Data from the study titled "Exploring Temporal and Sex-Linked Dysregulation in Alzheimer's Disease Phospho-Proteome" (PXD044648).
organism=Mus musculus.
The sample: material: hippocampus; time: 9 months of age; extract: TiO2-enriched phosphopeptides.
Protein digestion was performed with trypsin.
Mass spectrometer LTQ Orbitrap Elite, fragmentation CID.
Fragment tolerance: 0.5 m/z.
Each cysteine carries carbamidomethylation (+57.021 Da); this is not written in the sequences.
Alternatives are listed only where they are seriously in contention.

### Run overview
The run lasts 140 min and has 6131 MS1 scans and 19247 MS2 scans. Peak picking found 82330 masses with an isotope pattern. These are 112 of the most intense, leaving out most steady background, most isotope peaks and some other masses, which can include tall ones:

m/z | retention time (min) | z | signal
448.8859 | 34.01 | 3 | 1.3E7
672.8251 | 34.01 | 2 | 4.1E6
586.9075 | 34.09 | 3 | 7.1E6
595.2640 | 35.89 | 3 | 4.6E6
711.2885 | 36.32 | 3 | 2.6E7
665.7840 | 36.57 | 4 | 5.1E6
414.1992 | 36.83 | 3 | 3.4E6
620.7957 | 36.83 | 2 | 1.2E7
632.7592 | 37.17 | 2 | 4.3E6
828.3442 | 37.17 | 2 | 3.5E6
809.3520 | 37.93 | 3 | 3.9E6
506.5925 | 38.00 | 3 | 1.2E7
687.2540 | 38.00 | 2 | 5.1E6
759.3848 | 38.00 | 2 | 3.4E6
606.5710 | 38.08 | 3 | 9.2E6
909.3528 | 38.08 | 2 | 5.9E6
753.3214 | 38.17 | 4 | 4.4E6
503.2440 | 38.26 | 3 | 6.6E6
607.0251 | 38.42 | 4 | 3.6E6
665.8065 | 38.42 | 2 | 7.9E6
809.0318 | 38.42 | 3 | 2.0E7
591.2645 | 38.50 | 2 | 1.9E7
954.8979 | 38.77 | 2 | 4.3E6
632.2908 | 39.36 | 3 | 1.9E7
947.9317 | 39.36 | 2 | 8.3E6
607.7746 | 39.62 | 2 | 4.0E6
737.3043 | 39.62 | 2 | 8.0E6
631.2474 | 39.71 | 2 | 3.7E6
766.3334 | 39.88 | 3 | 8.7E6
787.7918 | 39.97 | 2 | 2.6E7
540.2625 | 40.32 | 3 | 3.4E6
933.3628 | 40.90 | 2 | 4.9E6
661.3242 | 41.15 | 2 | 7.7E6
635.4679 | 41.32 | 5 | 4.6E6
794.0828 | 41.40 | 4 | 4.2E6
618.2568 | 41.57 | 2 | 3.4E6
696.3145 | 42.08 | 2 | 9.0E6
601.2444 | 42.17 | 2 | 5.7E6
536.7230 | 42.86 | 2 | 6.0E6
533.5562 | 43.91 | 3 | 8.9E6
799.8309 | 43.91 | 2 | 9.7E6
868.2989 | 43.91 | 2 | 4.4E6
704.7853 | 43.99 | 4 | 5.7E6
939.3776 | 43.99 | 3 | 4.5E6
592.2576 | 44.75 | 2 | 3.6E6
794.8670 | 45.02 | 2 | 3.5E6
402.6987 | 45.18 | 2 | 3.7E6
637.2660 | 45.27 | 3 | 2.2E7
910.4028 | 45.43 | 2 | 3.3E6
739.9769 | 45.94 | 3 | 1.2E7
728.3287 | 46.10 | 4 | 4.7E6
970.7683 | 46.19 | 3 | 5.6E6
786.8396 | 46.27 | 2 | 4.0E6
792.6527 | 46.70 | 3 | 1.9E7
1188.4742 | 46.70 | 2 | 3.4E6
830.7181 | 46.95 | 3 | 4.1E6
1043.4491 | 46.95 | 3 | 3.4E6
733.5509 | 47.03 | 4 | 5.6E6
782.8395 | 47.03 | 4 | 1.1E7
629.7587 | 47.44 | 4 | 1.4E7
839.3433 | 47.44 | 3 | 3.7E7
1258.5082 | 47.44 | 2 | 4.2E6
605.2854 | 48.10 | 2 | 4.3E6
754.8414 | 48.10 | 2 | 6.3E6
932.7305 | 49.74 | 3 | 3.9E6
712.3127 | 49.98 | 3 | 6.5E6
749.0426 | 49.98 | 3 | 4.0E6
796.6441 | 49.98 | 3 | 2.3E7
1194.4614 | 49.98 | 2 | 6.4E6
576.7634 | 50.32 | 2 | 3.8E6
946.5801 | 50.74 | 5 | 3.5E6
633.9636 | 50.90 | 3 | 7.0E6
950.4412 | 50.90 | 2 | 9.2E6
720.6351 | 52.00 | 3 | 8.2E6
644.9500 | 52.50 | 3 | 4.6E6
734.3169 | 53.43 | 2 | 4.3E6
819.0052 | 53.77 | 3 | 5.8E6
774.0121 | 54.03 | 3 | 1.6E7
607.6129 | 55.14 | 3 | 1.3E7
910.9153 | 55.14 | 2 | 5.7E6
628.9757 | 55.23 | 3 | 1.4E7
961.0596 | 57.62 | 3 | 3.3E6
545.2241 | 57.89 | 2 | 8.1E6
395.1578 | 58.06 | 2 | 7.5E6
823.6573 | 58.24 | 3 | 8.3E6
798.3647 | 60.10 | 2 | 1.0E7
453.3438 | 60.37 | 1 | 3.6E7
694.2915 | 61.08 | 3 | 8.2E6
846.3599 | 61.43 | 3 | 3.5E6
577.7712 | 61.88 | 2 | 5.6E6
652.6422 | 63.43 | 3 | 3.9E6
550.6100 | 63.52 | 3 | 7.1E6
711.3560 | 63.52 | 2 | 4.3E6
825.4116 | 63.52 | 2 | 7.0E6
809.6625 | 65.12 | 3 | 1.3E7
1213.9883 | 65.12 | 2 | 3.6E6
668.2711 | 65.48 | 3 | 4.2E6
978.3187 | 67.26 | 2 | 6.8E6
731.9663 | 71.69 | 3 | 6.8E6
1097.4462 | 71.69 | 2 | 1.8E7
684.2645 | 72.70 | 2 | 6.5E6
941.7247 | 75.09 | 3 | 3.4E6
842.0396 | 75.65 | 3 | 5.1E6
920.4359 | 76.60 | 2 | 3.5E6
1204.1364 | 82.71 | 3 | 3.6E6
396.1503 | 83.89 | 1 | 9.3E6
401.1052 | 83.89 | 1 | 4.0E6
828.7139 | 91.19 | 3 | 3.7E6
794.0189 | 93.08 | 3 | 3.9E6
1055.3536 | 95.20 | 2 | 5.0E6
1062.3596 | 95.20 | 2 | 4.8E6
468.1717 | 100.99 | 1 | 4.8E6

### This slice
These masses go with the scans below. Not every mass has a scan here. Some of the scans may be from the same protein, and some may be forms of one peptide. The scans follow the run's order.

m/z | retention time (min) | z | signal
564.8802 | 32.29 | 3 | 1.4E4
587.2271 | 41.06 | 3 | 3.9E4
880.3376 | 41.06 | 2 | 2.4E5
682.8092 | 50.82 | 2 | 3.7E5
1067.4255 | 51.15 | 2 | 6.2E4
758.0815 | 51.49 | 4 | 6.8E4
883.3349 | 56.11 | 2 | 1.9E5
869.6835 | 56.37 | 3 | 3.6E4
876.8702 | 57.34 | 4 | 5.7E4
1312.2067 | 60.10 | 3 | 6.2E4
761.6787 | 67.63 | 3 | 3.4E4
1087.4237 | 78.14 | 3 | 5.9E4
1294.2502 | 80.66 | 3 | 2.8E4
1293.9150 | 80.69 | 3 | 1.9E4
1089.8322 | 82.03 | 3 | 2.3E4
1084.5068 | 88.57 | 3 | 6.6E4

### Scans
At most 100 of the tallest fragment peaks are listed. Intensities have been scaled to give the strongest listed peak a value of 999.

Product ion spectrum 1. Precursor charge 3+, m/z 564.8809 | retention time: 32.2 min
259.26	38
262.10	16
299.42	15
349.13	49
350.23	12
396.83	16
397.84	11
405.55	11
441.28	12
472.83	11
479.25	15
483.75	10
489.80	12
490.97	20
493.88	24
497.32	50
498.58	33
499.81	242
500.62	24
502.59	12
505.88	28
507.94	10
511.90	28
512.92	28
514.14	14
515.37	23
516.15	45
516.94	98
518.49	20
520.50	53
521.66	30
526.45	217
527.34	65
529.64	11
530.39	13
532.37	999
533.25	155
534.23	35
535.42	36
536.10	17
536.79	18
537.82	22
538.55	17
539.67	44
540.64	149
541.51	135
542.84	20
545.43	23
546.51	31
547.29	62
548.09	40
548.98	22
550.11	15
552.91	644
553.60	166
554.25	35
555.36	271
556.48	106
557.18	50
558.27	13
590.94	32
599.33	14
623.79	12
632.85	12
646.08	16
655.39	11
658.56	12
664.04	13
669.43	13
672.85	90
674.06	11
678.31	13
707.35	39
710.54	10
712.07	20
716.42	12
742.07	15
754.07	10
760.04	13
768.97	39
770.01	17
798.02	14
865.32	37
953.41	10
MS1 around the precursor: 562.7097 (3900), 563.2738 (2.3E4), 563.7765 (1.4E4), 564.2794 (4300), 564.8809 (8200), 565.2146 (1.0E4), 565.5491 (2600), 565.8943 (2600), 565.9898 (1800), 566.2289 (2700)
Peak labels:
349.13 → y3 +SSR
516.94 → y5 +PA
865.32 → y7 +S(ph)T(ph)
497.32 → y8²⁺ +Q
672.85 → b12²⁺
539.67 → b10-H3PO4²⁺
532.37 → parent-H3PO4³⁺
350.23 → y3+i
Best match: HDTSASTQS(ph)T(ph)PASSR [0.65]; or HDTSAST(ph)QST(ph)PASSR [0.15]; or HDTSAST(ph)QS(ph)TPASSR [0.15]
The fragments leave the site open.
From: Spectrin beta chain, non-erythrocytic 1 (Sptbn1, Q62261)

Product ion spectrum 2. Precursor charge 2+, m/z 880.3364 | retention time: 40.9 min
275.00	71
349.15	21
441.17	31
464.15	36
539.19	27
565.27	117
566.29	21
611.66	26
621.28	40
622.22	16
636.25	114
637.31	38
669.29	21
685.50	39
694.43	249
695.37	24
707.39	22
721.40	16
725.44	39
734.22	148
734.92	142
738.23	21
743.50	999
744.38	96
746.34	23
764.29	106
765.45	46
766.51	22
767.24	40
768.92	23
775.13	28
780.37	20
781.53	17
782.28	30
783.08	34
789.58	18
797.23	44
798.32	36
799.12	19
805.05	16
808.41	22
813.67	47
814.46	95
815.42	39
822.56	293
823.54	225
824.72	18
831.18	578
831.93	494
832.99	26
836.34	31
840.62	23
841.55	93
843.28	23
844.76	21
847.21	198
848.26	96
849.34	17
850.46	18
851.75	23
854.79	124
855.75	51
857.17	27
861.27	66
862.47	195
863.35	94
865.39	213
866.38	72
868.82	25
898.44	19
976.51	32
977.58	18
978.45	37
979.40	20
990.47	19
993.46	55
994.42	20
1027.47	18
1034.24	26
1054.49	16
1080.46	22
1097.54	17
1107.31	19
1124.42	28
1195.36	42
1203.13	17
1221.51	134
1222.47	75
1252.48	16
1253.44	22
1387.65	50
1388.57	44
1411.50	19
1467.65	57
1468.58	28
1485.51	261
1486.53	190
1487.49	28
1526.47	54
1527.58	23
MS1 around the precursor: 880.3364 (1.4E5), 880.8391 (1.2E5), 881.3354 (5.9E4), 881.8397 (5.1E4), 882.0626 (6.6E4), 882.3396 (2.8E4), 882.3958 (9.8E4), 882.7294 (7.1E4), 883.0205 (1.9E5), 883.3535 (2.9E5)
Peak labels:
349.15 → y3 +DSK
464.15 → y4 +D
565.27 → y5 +T
707.39 → y7 +AA
764.29 → y8 +G
865.39 → y9 +T
993.46 → y10 +Q
1221.51 → y12 +PM
1485.51 → y14 +PS(ph)
743.50 → y14²⁺
275.00 → b2 +NC
539.19 → b4 +PS(ph)
767.24 → b6 +PM
1195.36 → b11
1411.50 → b13 +TD
1526.47 → b14 +D
746.34 → y8-H2O
1387.65 → y14-H3PO4
1467.65 → y14-H2O
694.43 → y14-H3PO4²⁺
734.22 → y14-H2O²⁺
814.46 → y15-H2O²⁺
441.17 → b4-H3PO4
669.29 → b6-H3PO4
797.23 → b7-H3PO4
898.44 → b8-H3PO4
1097.54 → b11-H3PO4
636.25 → y6 or b5
831.18 → parent-H3PO4²⁺
566.29 → y5+i
765.45 → y8+i
866.38 → y9+i
994.42 → y10+i
1222.47 → y12+i
1486.53 → y14+i
1527.58 → b14+i
Best match: NCPS(ph)PMQTGAATDDSK [0.99]
From: ELAV-like protein 4 (Elavl4, Q61701)

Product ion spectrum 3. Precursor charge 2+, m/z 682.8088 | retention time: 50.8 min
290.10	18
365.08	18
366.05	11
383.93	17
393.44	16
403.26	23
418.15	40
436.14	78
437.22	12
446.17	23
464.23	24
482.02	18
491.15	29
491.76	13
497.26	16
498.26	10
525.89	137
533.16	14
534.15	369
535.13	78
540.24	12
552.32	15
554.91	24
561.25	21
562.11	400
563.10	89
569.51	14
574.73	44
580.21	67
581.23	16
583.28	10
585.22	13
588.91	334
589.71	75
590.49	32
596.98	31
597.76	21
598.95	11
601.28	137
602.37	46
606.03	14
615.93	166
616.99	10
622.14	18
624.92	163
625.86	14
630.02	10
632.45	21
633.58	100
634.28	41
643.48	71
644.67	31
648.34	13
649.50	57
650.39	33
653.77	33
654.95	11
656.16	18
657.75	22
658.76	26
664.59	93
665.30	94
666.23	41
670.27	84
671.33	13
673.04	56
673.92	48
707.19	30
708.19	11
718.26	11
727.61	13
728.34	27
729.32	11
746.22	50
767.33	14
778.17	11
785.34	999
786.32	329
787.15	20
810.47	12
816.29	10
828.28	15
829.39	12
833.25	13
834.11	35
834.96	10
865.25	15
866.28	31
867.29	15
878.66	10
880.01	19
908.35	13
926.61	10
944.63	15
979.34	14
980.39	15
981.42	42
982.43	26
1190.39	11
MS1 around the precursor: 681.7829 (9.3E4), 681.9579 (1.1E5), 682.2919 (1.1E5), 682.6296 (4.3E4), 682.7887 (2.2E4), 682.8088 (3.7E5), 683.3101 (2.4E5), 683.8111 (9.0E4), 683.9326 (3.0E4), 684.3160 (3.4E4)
Peak labels:
403.26 → y3 +LDR
601.28 → y5 +PT
785.34 → y7 +PS
981.42 → y9 +PV
574.73 → y10²⁺ +S(ph)
580.21 → b5
670.27 → y6-H2O
525.89 → y10-H3PO4²⁺
562.11 → b5-H2O
746.22 → b7-H2O
633.58 → parent-H3PO4²⁺
563.10 → b5-H2O+i
581.23 → b5+i
602.37 → y5+i
786.32 → y7+i
982.43 → y9+i
Best match: ESS(ph)PVPSPTLDR [0.98]
From: Spectrin beta chain, non-erythrocytic 1 (Sptbn1, Q62261)

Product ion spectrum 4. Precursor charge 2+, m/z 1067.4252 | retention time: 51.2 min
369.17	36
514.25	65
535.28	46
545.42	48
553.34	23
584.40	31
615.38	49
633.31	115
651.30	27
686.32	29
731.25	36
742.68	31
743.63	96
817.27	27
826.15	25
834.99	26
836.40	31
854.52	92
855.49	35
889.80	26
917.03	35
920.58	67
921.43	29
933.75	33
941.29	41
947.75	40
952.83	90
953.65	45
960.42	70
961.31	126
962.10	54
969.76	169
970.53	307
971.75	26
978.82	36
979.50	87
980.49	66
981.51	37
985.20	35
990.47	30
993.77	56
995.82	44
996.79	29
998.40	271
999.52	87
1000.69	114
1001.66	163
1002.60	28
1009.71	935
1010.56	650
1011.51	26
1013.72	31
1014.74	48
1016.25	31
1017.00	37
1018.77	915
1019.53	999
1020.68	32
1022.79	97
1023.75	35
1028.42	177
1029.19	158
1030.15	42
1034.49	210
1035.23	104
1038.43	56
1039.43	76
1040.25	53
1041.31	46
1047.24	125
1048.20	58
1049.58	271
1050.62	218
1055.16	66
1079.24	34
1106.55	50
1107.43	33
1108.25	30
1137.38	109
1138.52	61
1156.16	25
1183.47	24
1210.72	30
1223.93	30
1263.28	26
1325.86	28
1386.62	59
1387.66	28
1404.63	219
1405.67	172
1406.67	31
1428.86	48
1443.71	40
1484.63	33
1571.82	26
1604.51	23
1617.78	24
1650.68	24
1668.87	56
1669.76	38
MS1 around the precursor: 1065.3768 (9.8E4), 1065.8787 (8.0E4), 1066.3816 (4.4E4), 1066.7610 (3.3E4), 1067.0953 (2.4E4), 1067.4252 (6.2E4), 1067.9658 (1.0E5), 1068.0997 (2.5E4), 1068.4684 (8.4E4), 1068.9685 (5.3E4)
Peak labels: none made
Best match: not identified

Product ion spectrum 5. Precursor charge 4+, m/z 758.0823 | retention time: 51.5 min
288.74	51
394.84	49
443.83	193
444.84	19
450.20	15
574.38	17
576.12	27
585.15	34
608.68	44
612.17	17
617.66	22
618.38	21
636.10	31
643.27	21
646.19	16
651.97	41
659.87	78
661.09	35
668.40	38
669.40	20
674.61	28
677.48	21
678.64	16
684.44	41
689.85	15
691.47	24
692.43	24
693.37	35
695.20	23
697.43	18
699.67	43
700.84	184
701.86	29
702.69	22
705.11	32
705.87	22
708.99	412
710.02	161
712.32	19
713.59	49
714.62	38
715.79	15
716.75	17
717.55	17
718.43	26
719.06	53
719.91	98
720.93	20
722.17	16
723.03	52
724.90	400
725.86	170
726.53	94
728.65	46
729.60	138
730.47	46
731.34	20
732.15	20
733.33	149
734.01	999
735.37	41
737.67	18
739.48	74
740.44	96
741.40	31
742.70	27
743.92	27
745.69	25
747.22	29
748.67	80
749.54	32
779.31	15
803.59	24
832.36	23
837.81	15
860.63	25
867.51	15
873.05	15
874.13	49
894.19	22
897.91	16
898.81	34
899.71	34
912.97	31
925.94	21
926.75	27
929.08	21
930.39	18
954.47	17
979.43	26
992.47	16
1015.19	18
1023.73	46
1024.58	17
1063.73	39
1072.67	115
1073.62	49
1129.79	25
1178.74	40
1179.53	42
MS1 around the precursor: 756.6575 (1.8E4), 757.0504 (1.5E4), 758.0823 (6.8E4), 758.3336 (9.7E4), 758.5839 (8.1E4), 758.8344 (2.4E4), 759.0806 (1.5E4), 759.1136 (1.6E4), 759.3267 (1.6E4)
Peak labels:
979.43 → y8
1179.53 → y10 +AE
1072.67 → y18²⁺
288.74 → b5-H3PO4²⁺
394.84 → b7-H3PO4²⁺
734.01 → parent-H3PO4⁴⁺
Best match: RRPPS(ph)PDPNTKVS(ph)EEAESQQWDTSK [0.80]; or RRPPS(ph)PDPNT(ph)KVSEEAESQQWDTSK [0.15]
The fragments leave the site open.
From: Spectrin beta chain, non-erythrocytic 1 (Sptbn1, Q62261)

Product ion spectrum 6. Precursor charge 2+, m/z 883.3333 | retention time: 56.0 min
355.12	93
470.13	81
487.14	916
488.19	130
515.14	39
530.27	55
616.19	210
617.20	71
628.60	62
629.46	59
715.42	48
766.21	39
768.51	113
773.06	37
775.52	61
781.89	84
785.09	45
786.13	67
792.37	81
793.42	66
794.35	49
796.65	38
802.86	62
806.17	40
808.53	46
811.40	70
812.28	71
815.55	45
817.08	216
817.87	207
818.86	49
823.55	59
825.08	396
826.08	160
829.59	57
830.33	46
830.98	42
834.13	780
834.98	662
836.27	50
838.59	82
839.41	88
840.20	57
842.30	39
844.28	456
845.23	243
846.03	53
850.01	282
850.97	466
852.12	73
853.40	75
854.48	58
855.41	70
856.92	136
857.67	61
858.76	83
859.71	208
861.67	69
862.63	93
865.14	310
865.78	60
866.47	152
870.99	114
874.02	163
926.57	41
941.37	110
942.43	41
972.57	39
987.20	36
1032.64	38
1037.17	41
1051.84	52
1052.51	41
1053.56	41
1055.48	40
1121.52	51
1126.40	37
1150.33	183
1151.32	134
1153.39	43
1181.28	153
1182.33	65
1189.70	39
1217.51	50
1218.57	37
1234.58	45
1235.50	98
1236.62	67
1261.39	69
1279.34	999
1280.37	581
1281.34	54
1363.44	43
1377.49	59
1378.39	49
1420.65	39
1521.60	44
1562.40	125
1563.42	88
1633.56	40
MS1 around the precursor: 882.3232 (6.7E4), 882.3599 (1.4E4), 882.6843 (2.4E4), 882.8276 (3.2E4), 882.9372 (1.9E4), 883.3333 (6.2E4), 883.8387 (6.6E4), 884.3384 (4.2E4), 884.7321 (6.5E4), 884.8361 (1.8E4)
Peak labels:
487.14 → y5
616.19 → y6 +E
844.28 → y8 +DL
941.37 → y9 +P
1153.39 → y11 +PD
1377.49 → y13 +GS(ph)
825.08 → b7
1037.17 → b9 +PD
1150.33 → b10 +L
1279.34 → b11 +E
1562.40 → b14 +PGE
1633.56 → b15 +A
470.13 → y5-NH3
515.14 → b5-H3PO4
1052.51 → b10-H3PO4
1181.28 → b11-H3PO4
1261.39 → b11-H2O
834.13 → parent-H3PO4²⁺
874.02 → parent-H2O²⁺
488.19 → y5+i
617.20 → y6+i
826.08 → b7+i
845.23 → y8+i
942.43 → y9+i
1151.32 → b10+i
1182.33 → b11-H3PO4+i
1280.37 → b11+i
1563.42 → b14+i
Best match: ECVGS(ph)PDPDLEPGEAN [0.99]
From: GRIP1-associated protein 1 (Gripap1, Q8VD04)

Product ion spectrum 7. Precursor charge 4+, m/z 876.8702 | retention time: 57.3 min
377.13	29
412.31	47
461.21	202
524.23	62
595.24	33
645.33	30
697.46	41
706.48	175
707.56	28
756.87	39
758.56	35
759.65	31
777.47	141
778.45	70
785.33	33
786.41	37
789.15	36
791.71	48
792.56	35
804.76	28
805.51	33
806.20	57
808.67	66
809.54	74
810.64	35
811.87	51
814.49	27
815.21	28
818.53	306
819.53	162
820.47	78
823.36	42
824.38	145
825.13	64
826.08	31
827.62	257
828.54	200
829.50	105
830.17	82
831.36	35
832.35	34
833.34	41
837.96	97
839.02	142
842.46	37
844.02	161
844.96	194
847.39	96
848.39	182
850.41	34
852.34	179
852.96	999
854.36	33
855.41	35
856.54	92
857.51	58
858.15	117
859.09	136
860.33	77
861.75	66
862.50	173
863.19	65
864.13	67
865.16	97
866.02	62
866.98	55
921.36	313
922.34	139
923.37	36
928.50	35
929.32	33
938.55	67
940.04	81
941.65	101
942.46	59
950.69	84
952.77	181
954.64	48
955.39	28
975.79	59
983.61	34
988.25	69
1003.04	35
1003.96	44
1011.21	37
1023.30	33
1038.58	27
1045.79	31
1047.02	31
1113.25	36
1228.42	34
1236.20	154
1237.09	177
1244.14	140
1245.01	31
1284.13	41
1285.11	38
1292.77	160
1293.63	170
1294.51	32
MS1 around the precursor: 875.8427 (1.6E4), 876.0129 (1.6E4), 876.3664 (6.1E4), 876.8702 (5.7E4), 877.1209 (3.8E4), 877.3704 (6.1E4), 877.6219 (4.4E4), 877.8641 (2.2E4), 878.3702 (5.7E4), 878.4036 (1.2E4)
Peak labels:
824.38 → y7
921.36 → y8 +P
461.21 → y8²⁺
950.69 → y17²⁺
645.33 → b6
1236.20 → b22²⁺
1292.77 → b23²⁺ +L
852.34 → parent-H3PO4⁴⁺
922.34 → y8+i
Best match: VSEEAESQQWDTSKGDQVS(ph)QNGLPAEQGS(ph)PR [0.55]; or VSEEAESQQWDTS(ph)KGDQVSQNGLPAEQGS(ph)PR [0.15]; or VSEEAESQQWDT(ph)SKGDQVSQNGLPAEQGS(ph)PR [0.10]; or VSEEAES(ph)QQWDTSKGDQVSQNGLPAEQGS(ph)PR [0.05]
The fragments leave the site open.
From: Spectrin beta chain, non-erythrocytic 1 (Sptbn1, Q62261)

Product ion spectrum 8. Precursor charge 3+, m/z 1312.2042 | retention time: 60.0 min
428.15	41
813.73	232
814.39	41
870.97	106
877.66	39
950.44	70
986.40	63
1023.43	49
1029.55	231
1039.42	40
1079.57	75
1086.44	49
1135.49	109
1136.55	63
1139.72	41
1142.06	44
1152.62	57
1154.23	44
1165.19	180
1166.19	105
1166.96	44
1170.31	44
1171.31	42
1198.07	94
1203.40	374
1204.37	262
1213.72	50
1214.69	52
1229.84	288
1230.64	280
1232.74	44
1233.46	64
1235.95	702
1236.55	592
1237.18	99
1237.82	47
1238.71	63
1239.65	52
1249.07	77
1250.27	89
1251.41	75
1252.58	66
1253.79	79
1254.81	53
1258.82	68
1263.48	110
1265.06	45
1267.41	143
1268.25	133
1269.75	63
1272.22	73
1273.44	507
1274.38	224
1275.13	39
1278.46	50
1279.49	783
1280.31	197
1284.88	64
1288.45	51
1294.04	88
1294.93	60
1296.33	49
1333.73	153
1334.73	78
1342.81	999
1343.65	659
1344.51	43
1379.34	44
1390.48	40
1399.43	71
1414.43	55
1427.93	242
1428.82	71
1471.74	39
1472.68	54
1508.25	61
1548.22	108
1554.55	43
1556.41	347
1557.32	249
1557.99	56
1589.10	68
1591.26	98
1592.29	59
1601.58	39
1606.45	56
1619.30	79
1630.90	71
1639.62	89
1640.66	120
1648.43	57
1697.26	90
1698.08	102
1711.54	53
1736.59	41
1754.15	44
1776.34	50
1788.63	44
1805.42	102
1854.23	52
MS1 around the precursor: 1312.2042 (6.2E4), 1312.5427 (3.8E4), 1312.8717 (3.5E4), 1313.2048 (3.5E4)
Peak labels:
950.44 → y9
1079.57 → y10 +E
813.73 → y14²⁺
870.97 → y15²⁺ +D
1029.55 → y18²⁺ +SET
1165.19 → y21²⁺ +GTL
1229.84 → y22²⁺ +E
1294.04 → y23²⁺ +E
1342.81 → y24²⁺ +P
1556.41 → y28²⁺
1639.62 → y29²⁺ +S(ph)
1697.26 → y30²⁺ +D
1235.95 → y33³⁺ +PSQ
1250.27 → b11
1333.73 → y24-H2O²⁺
1648.43 → y30-H3PO4²⁺
1039.42 → b10-H3PO4
1152.62 → b11-H3PO4
1379.34 → b25-H3PO4²⁺
1203.40 → y33-H3PO4³⁺ or y32³⁺
1427.93 → y26²⁺ or b25²⁺
1279.49 → parent-H3PO4³⁺
1251.41 → b11+i
Best match: NNPSQDS(ph)PCGLPEEGTLSETDRETCEQASTESATR with an M+1 precursor [0.40]; or NN(deam)PSQDS(ph)PCGLPEEGTLSETDRETCEQASTESATR [0.30]; or NNPSQ(deam)DS(ph)PCGLPEEGTLSETDRETCEQASTESATR [0.15]; or N(deam)NPSQDS(ph)PCGLPEEGTLSETDRETCEQASTESATR [0.10]
The 1 Da shift has two readings: isotope or deamidation.
From: DDB1- and CUL4-associated factor 6 (Dcaf6, Q9DC22)

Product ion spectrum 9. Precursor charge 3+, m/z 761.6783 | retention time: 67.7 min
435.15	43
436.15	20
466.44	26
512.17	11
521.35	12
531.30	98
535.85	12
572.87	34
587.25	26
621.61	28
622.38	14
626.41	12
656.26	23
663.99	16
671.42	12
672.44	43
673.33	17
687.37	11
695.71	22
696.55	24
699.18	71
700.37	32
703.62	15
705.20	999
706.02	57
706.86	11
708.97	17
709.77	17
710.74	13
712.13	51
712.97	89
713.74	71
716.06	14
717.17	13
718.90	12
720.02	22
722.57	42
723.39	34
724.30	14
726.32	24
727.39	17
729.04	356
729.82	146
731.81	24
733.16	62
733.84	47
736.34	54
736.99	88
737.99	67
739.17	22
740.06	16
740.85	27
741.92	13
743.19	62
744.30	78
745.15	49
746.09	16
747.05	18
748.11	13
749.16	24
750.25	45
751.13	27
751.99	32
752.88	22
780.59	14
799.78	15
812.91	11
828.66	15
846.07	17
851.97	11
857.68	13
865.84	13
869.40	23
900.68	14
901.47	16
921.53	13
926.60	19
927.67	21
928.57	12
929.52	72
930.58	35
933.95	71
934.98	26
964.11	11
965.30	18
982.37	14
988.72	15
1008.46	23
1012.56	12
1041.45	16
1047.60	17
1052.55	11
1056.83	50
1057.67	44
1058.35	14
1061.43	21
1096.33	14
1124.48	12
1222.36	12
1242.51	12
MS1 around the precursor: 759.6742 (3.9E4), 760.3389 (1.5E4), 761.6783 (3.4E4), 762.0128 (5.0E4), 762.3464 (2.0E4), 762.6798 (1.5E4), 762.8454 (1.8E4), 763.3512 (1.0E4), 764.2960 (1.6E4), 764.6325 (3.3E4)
Peak labels:
587.25 → y5
1061.43 → y9
531.30 → y9²⁺
929.52 → y16²⁺
705.20 → y19³⁺ +PSA
656.26 → y6-H3PO4
736.34 → y6-H2O
572.87 → y10-H3PO4²⁺
744.30 → y13-H3PO4²⁺
Best match: GLPSAGSKEDVT(ph)PPLS(ph)PDDLK [0.99]
From: Microtubule cross-linking factor 1 (Mtcl1, Q3UHU5)

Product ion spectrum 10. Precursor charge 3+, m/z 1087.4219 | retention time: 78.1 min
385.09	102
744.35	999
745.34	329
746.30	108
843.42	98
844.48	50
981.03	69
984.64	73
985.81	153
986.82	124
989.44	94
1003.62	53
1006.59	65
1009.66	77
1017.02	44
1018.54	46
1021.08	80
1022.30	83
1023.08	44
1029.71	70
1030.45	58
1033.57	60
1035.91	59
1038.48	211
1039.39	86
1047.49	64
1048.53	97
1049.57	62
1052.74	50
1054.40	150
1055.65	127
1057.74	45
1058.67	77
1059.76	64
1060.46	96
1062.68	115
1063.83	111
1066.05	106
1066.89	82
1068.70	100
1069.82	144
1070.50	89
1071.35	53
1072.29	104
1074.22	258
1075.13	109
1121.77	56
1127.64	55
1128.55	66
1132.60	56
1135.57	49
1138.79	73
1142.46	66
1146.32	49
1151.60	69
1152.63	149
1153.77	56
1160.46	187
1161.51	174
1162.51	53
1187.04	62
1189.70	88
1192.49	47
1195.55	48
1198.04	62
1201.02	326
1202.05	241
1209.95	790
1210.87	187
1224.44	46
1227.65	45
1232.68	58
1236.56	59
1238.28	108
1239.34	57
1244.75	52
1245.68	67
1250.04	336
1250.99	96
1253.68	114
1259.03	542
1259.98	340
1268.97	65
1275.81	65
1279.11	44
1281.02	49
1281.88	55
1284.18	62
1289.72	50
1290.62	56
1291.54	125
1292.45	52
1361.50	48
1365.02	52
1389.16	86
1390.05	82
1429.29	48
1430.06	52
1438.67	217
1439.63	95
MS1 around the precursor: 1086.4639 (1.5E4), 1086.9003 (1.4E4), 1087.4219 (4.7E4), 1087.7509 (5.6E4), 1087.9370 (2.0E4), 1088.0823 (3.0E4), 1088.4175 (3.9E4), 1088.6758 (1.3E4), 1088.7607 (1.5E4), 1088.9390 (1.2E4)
Peak labels:
385.09 → y3 +PLR
744.35 → y6 +PYV
843.42 → y7 +V
1006.59 → y8 +Y
1121.77 → y9 +D
1070.50 → b19²⁺
1259.03 → b22²⁺ +DYV
1389.16 → b24²⁺ +PY
1232.68 → y10-H2O
1146.32 → b11-NH3
1160.46 → b21-H3PO4²⁺
1250.04 → b22-H2O²⁺
745.34 → y6+i
844.48 → y7+i
Best match: ADEAT(ph)AGGS(ph)RSEDEDEDDEDYVPYVPLR [0.35]; or ADEAT(ph)AGGSRS(ph)EDEDEDDEDYVPYVPLR [0.35]; or ADEATAGGS(ph)RS(ph)EDEDEDDEDYVPYVPLR [0.15]
The fragments leave the site open.
From: Probable ATP-dependent RNA helicase DDX41 (Ddx41, Q91VN6)

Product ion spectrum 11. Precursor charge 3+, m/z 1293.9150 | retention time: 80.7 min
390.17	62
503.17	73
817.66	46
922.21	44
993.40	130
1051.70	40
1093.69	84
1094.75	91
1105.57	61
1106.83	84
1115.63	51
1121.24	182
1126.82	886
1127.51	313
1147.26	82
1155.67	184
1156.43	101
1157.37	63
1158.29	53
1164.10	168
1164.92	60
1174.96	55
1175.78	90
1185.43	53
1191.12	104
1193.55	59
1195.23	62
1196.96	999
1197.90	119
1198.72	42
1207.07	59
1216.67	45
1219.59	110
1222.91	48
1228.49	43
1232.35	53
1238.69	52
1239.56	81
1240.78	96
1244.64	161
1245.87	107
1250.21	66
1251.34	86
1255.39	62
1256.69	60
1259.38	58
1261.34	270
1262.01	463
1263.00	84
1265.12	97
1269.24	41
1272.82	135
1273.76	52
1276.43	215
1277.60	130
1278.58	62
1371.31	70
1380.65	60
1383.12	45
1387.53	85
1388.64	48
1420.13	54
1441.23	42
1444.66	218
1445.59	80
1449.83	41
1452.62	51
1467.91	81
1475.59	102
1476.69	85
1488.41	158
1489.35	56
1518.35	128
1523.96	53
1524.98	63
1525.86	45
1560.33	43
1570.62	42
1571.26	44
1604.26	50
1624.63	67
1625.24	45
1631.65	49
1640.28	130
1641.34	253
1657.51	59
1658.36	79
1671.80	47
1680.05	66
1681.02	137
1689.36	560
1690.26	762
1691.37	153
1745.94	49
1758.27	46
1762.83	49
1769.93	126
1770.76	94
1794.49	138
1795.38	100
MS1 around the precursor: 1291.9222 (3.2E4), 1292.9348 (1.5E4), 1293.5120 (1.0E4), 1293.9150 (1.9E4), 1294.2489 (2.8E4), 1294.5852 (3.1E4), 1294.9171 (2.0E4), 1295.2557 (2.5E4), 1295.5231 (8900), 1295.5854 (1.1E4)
Peak labels:
993.40 → y8
1219.59 → y10 +PE
1276.43 → y11 +G
1475.59 → y13 +AQ
1155.67 → y21²⁺
1488.41 → y27²⁺
1523.96 → y28²⁺ +A
1689.36 → y31²⁺ +PFS
1126.82 → y31³⁺
1794.49 → y33²⁺ +PI
1239.56 → y34³⁺ +E
390.17 → b3 +YEP
503.17 → b4 +I
1238.69 → b23²⁺
1387.53 → y12-NH3
1240.78 → y23-H2O²⁺
1265.12 → y24-H3PO4²⁺
1518.35 → y29-H3PO4²⁺
1640.28 → y31-H3PO4²⁺
1452.62 → b13-NH3
1769.93 → b33-H3PO4²⁺
1106.83 → y21-H3PO4²⁺ or y20²⁺
1196.96 → y33³⁺ or y22-H2O²⁺
1261.34 → parent-H3PO4³⁺
1277.60 → y11+i
1388.64 → y12-NH3+i
1476.69 → y13+i
Best match: YEPIPFSASM(ox)NESTPTGITDHIAQGPEPNLEES(ph)PK [0.99]
From: OCIA domain-containing protein 1 (Ociad1, Q9CRD0)

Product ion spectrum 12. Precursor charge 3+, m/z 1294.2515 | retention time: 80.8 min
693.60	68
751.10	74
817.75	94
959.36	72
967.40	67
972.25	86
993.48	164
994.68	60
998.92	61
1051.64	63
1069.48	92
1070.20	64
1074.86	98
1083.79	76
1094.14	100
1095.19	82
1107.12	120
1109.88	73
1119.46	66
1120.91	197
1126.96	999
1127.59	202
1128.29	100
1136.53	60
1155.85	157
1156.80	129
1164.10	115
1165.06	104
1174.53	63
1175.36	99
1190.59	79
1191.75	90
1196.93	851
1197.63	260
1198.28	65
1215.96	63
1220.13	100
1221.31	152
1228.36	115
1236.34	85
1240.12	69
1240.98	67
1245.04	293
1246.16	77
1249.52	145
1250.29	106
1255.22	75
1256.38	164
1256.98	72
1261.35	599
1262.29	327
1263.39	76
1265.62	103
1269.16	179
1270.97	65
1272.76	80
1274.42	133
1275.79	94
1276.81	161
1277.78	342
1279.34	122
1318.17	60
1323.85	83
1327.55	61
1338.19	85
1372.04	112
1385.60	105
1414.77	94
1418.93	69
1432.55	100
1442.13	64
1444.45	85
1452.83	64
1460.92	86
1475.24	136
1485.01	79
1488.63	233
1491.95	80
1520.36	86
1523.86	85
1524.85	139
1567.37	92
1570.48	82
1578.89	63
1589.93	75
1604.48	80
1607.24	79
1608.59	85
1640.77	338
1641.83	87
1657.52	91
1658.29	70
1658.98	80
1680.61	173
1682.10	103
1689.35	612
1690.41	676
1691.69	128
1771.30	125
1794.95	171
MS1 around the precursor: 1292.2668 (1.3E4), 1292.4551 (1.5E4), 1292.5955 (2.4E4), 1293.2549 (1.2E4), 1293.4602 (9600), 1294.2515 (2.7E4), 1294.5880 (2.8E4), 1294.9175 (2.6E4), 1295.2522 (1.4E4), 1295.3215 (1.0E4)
Peak labels:
993.48 → y8
1107.12 → y20²⁺
1155.85 → y21²⁺ +P
1249.52 → y23²⁺ +ST
1488.63 → y27²⁺
1523.86 → y28²⁺ +A
1567.37 → y29²⁺ +S
1640.77 → y30²⁺ +F
1689.35 → y31²⁺ +P
1126.96 → y31³⁺
1196.93 → y33³⁺ +PI
1444.45 → b27²⁺
1261.35 → parent-H3PO4³⁺
994.68 → y8+i
Best match: YEPIPFSASM(ox)NESTPTGITDHIAQGPEPNLEES(ph)PK with an M+1 precursor [0.75]
From: OCIA domain-containing protein 1 (Ociad1, Q9CRD0), if the peptide is right

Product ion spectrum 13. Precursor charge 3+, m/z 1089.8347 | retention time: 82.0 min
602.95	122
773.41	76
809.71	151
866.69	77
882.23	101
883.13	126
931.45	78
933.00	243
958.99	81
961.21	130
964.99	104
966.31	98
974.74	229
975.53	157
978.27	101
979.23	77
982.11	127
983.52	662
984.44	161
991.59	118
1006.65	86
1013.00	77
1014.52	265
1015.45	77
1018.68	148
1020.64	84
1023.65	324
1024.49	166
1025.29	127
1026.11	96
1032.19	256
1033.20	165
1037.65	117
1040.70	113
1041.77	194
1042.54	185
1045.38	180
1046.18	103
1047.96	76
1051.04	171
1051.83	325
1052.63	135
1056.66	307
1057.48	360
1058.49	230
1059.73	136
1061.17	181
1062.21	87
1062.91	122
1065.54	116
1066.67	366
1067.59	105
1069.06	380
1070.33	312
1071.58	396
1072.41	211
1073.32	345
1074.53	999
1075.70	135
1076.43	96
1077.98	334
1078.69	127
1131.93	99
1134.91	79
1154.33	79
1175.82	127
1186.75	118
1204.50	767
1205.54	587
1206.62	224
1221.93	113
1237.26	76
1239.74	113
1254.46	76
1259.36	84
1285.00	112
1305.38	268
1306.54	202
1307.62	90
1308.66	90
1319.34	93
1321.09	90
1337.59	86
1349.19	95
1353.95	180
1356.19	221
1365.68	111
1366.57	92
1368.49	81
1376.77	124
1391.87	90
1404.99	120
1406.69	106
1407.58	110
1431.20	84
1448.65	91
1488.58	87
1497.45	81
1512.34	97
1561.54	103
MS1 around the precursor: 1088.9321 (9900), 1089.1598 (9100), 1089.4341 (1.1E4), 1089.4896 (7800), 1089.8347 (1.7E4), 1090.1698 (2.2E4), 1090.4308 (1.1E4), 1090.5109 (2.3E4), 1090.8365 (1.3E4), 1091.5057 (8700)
Peak labels:
1204.50 → y10
1406.69 → y12 +TT
1020.64 → y17²⁺
1069.06 → y18²⁺ +P
1365.68 → y24²⁺
1488.58 → b13
809.71 → b14²⁺ +E
931.45 → b16²⁺ +DE
982.11 → b17²⁺ +T
933.00 → b17-H3PO4²⁺
983.52 → b18-H3PO4²⁺
1023.65 → b18-H2O²⁺
1512.34 → b27-H3PO4²⁺
1057.48 → parent-H3PO4³⁺
1205.54 → y10+i
1407.58 → y12+i
Best match: KLES(ph)PPPSTNPFLEDETTPEM(ox)EELALEK [0.65]; or KLESPPPS(ph)TNPFLEDETTPEM(ox)EELALEK [0.20]; or KLESPPPST(ph)NPFLEDETTPEM(ox)EELALEK [0.05]
The fragments leave the site open.
From: Vacuolar protein sorting-associated protein 53 homolog (Vps53, Q8CCB4)

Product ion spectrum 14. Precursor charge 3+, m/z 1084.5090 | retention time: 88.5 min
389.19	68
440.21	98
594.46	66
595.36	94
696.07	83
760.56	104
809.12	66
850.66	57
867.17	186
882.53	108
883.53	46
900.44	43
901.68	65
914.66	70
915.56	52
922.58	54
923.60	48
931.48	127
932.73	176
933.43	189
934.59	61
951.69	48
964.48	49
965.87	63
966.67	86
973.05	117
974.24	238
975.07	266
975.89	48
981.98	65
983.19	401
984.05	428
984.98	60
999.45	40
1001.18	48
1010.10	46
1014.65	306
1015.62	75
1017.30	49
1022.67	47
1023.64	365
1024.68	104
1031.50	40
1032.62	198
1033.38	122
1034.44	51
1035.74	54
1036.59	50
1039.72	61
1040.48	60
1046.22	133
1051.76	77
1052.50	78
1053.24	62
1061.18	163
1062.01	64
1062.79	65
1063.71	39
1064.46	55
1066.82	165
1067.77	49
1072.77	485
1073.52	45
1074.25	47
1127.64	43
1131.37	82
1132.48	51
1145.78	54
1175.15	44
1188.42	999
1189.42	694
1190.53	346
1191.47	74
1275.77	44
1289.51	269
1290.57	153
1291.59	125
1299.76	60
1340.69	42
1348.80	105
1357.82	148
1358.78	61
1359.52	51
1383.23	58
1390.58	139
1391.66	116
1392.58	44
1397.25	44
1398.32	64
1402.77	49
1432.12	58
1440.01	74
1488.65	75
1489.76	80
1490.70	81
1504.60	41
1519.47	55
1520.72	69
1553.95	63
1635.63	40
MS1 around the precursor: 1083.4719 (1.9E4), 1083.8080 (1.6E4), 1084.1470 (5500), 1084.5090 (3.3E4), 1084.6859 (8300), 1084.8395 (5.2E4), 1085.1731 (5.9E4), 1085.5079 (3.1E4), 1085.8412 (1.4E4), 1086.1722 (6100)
Peak labels:
389.19 → y3 +LEK
1188.42 → y10
1289.51 → y11 +T
1390.58 → y12 +T
1061.18 → y18²⁺
1357.82 → y24²⁺
1017.30 → b9
1131.37 → b10 +N
867.17 → b15²⁺
931.48 → b16²⁺ +E
981.98 → b17²⁺ +T
1032.62 → b18²⁺ +T
1348.80 → y24-H2O²⁺
440.21 → b4-H3PO4
999.45 → b9-H2O
933.43 → b17-H3PO4²⁺
973.05 → b17-H2O²⁺
983.19 → b18-H3PO4²⁺
1023.64 → b18-H2O²⁺
1383.23 → b25-H3PO4²⁺
696.07 → b13-H3PO4²⁺ or y12²⁺
760.56 → b14-H3PO4²⁺ or y13²⁺
882.53 → y15²⁺ or b16-H3PO4²⁺
1132.48 → b10+i
1189.42 → y10+i
1290.57 → y11+i
1391.66 → y12+i
Best match: KLES(ph)PPPSTNPFLEDETTPEMEELALEK [0.80]; or KLESPPPS(ph)TNPFLEDETTPEMEELALEK [0.10]
The fragments leave the site open.
From: Vacuolar protein sorting-associated protein 53 homolog (Vps53, Q8CCB4)

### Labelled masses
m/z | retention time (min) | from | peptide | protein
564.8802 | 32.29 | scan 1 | HDTSASTQS(ph)T(ph)PASSR (site uncertain) | Sptbn1
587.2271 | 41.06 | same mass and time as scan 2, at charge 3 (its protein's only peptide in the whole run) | NCPS(ph)PMQTGAATDDSK | Elavl4 (rests on one peptide)
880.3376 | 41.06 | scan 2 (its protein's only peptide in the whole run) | NCPS(ph)PMQTGAATDDSK | Elavl4 (rests on one peptide)
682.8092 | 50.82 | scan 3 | ESS(ph)PVPSPTLDR | Sptbn1
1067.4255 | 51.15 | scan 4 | not assigned | -
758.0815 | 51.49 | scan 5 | RRPPS(ph)PDPNTKVS(ph)EEAESQQWDTSK (site uncertain) | Sptbn1
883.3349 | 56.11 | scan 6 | ECVGS(ph)PDPDLEPGEAN | Gripap1
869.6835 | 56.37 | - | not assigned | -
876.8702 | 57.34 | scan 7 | VSEEAESQQWDTSKGDQVS(ph)QNGLPAEQGS(ph)PR (site uncertain) | Sptbn1
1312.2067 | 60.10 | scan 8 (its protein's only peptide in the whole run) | NNPSQDS(ph)PCGLPEEGTLSETDRETCEQASTESATR with an M+1 precursor (uncertain) | Dcaf6 (rests on one peptide)
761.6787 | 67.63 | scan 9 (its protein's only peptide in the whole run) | GLPSAGSKEDVT(ph)PPLS(ph)PDDLK | Mtcl1 (rests on one peptide)
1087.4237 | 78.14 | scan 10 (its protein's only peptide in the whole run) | ADEAT(ph)AGGS(ph)RSEDEDEDDEDYVPYVPLR (site uncertain) | Ddx41 (rests on one peptide)
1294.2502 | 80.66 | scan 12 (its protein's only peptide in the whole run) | YEPIPFSASM(ox)NESTPTGITDHIAQGPEPNLEES(ph)PK with an M+1 precursor (uncertain) | Ociad1, if the peptide is right (rests on one peptide)
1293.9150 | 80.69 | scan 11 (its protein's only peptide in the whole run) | YEPIPFSASM(ox)NESTPTGITDHIAQGPEPNLEES(ph)PK | Ociad1 (rests on one peptide)
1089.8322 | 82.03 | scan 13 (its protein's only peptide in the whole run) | KLES(ph)PPPSTNPFLEDETTPEM(ox)EELALEK (site uncertain) | Vps53 (rests on one peptide)
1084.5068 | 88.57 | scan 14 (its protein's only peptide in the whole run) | KLES(ph)PPPSTNPFLEDETTPEMEELALEK (site uncertain) | Vps53 (rests on one peptide)

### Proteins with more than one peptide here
- Scans 1, 3, 5 and 7: 4 peptides of Spectrin beta chain, non-erythrocytic 1 (Sptbn1, Q62261). These scans cover residues 2098-2139, 2162-2173 and 2310-2324 of its 2363 residues.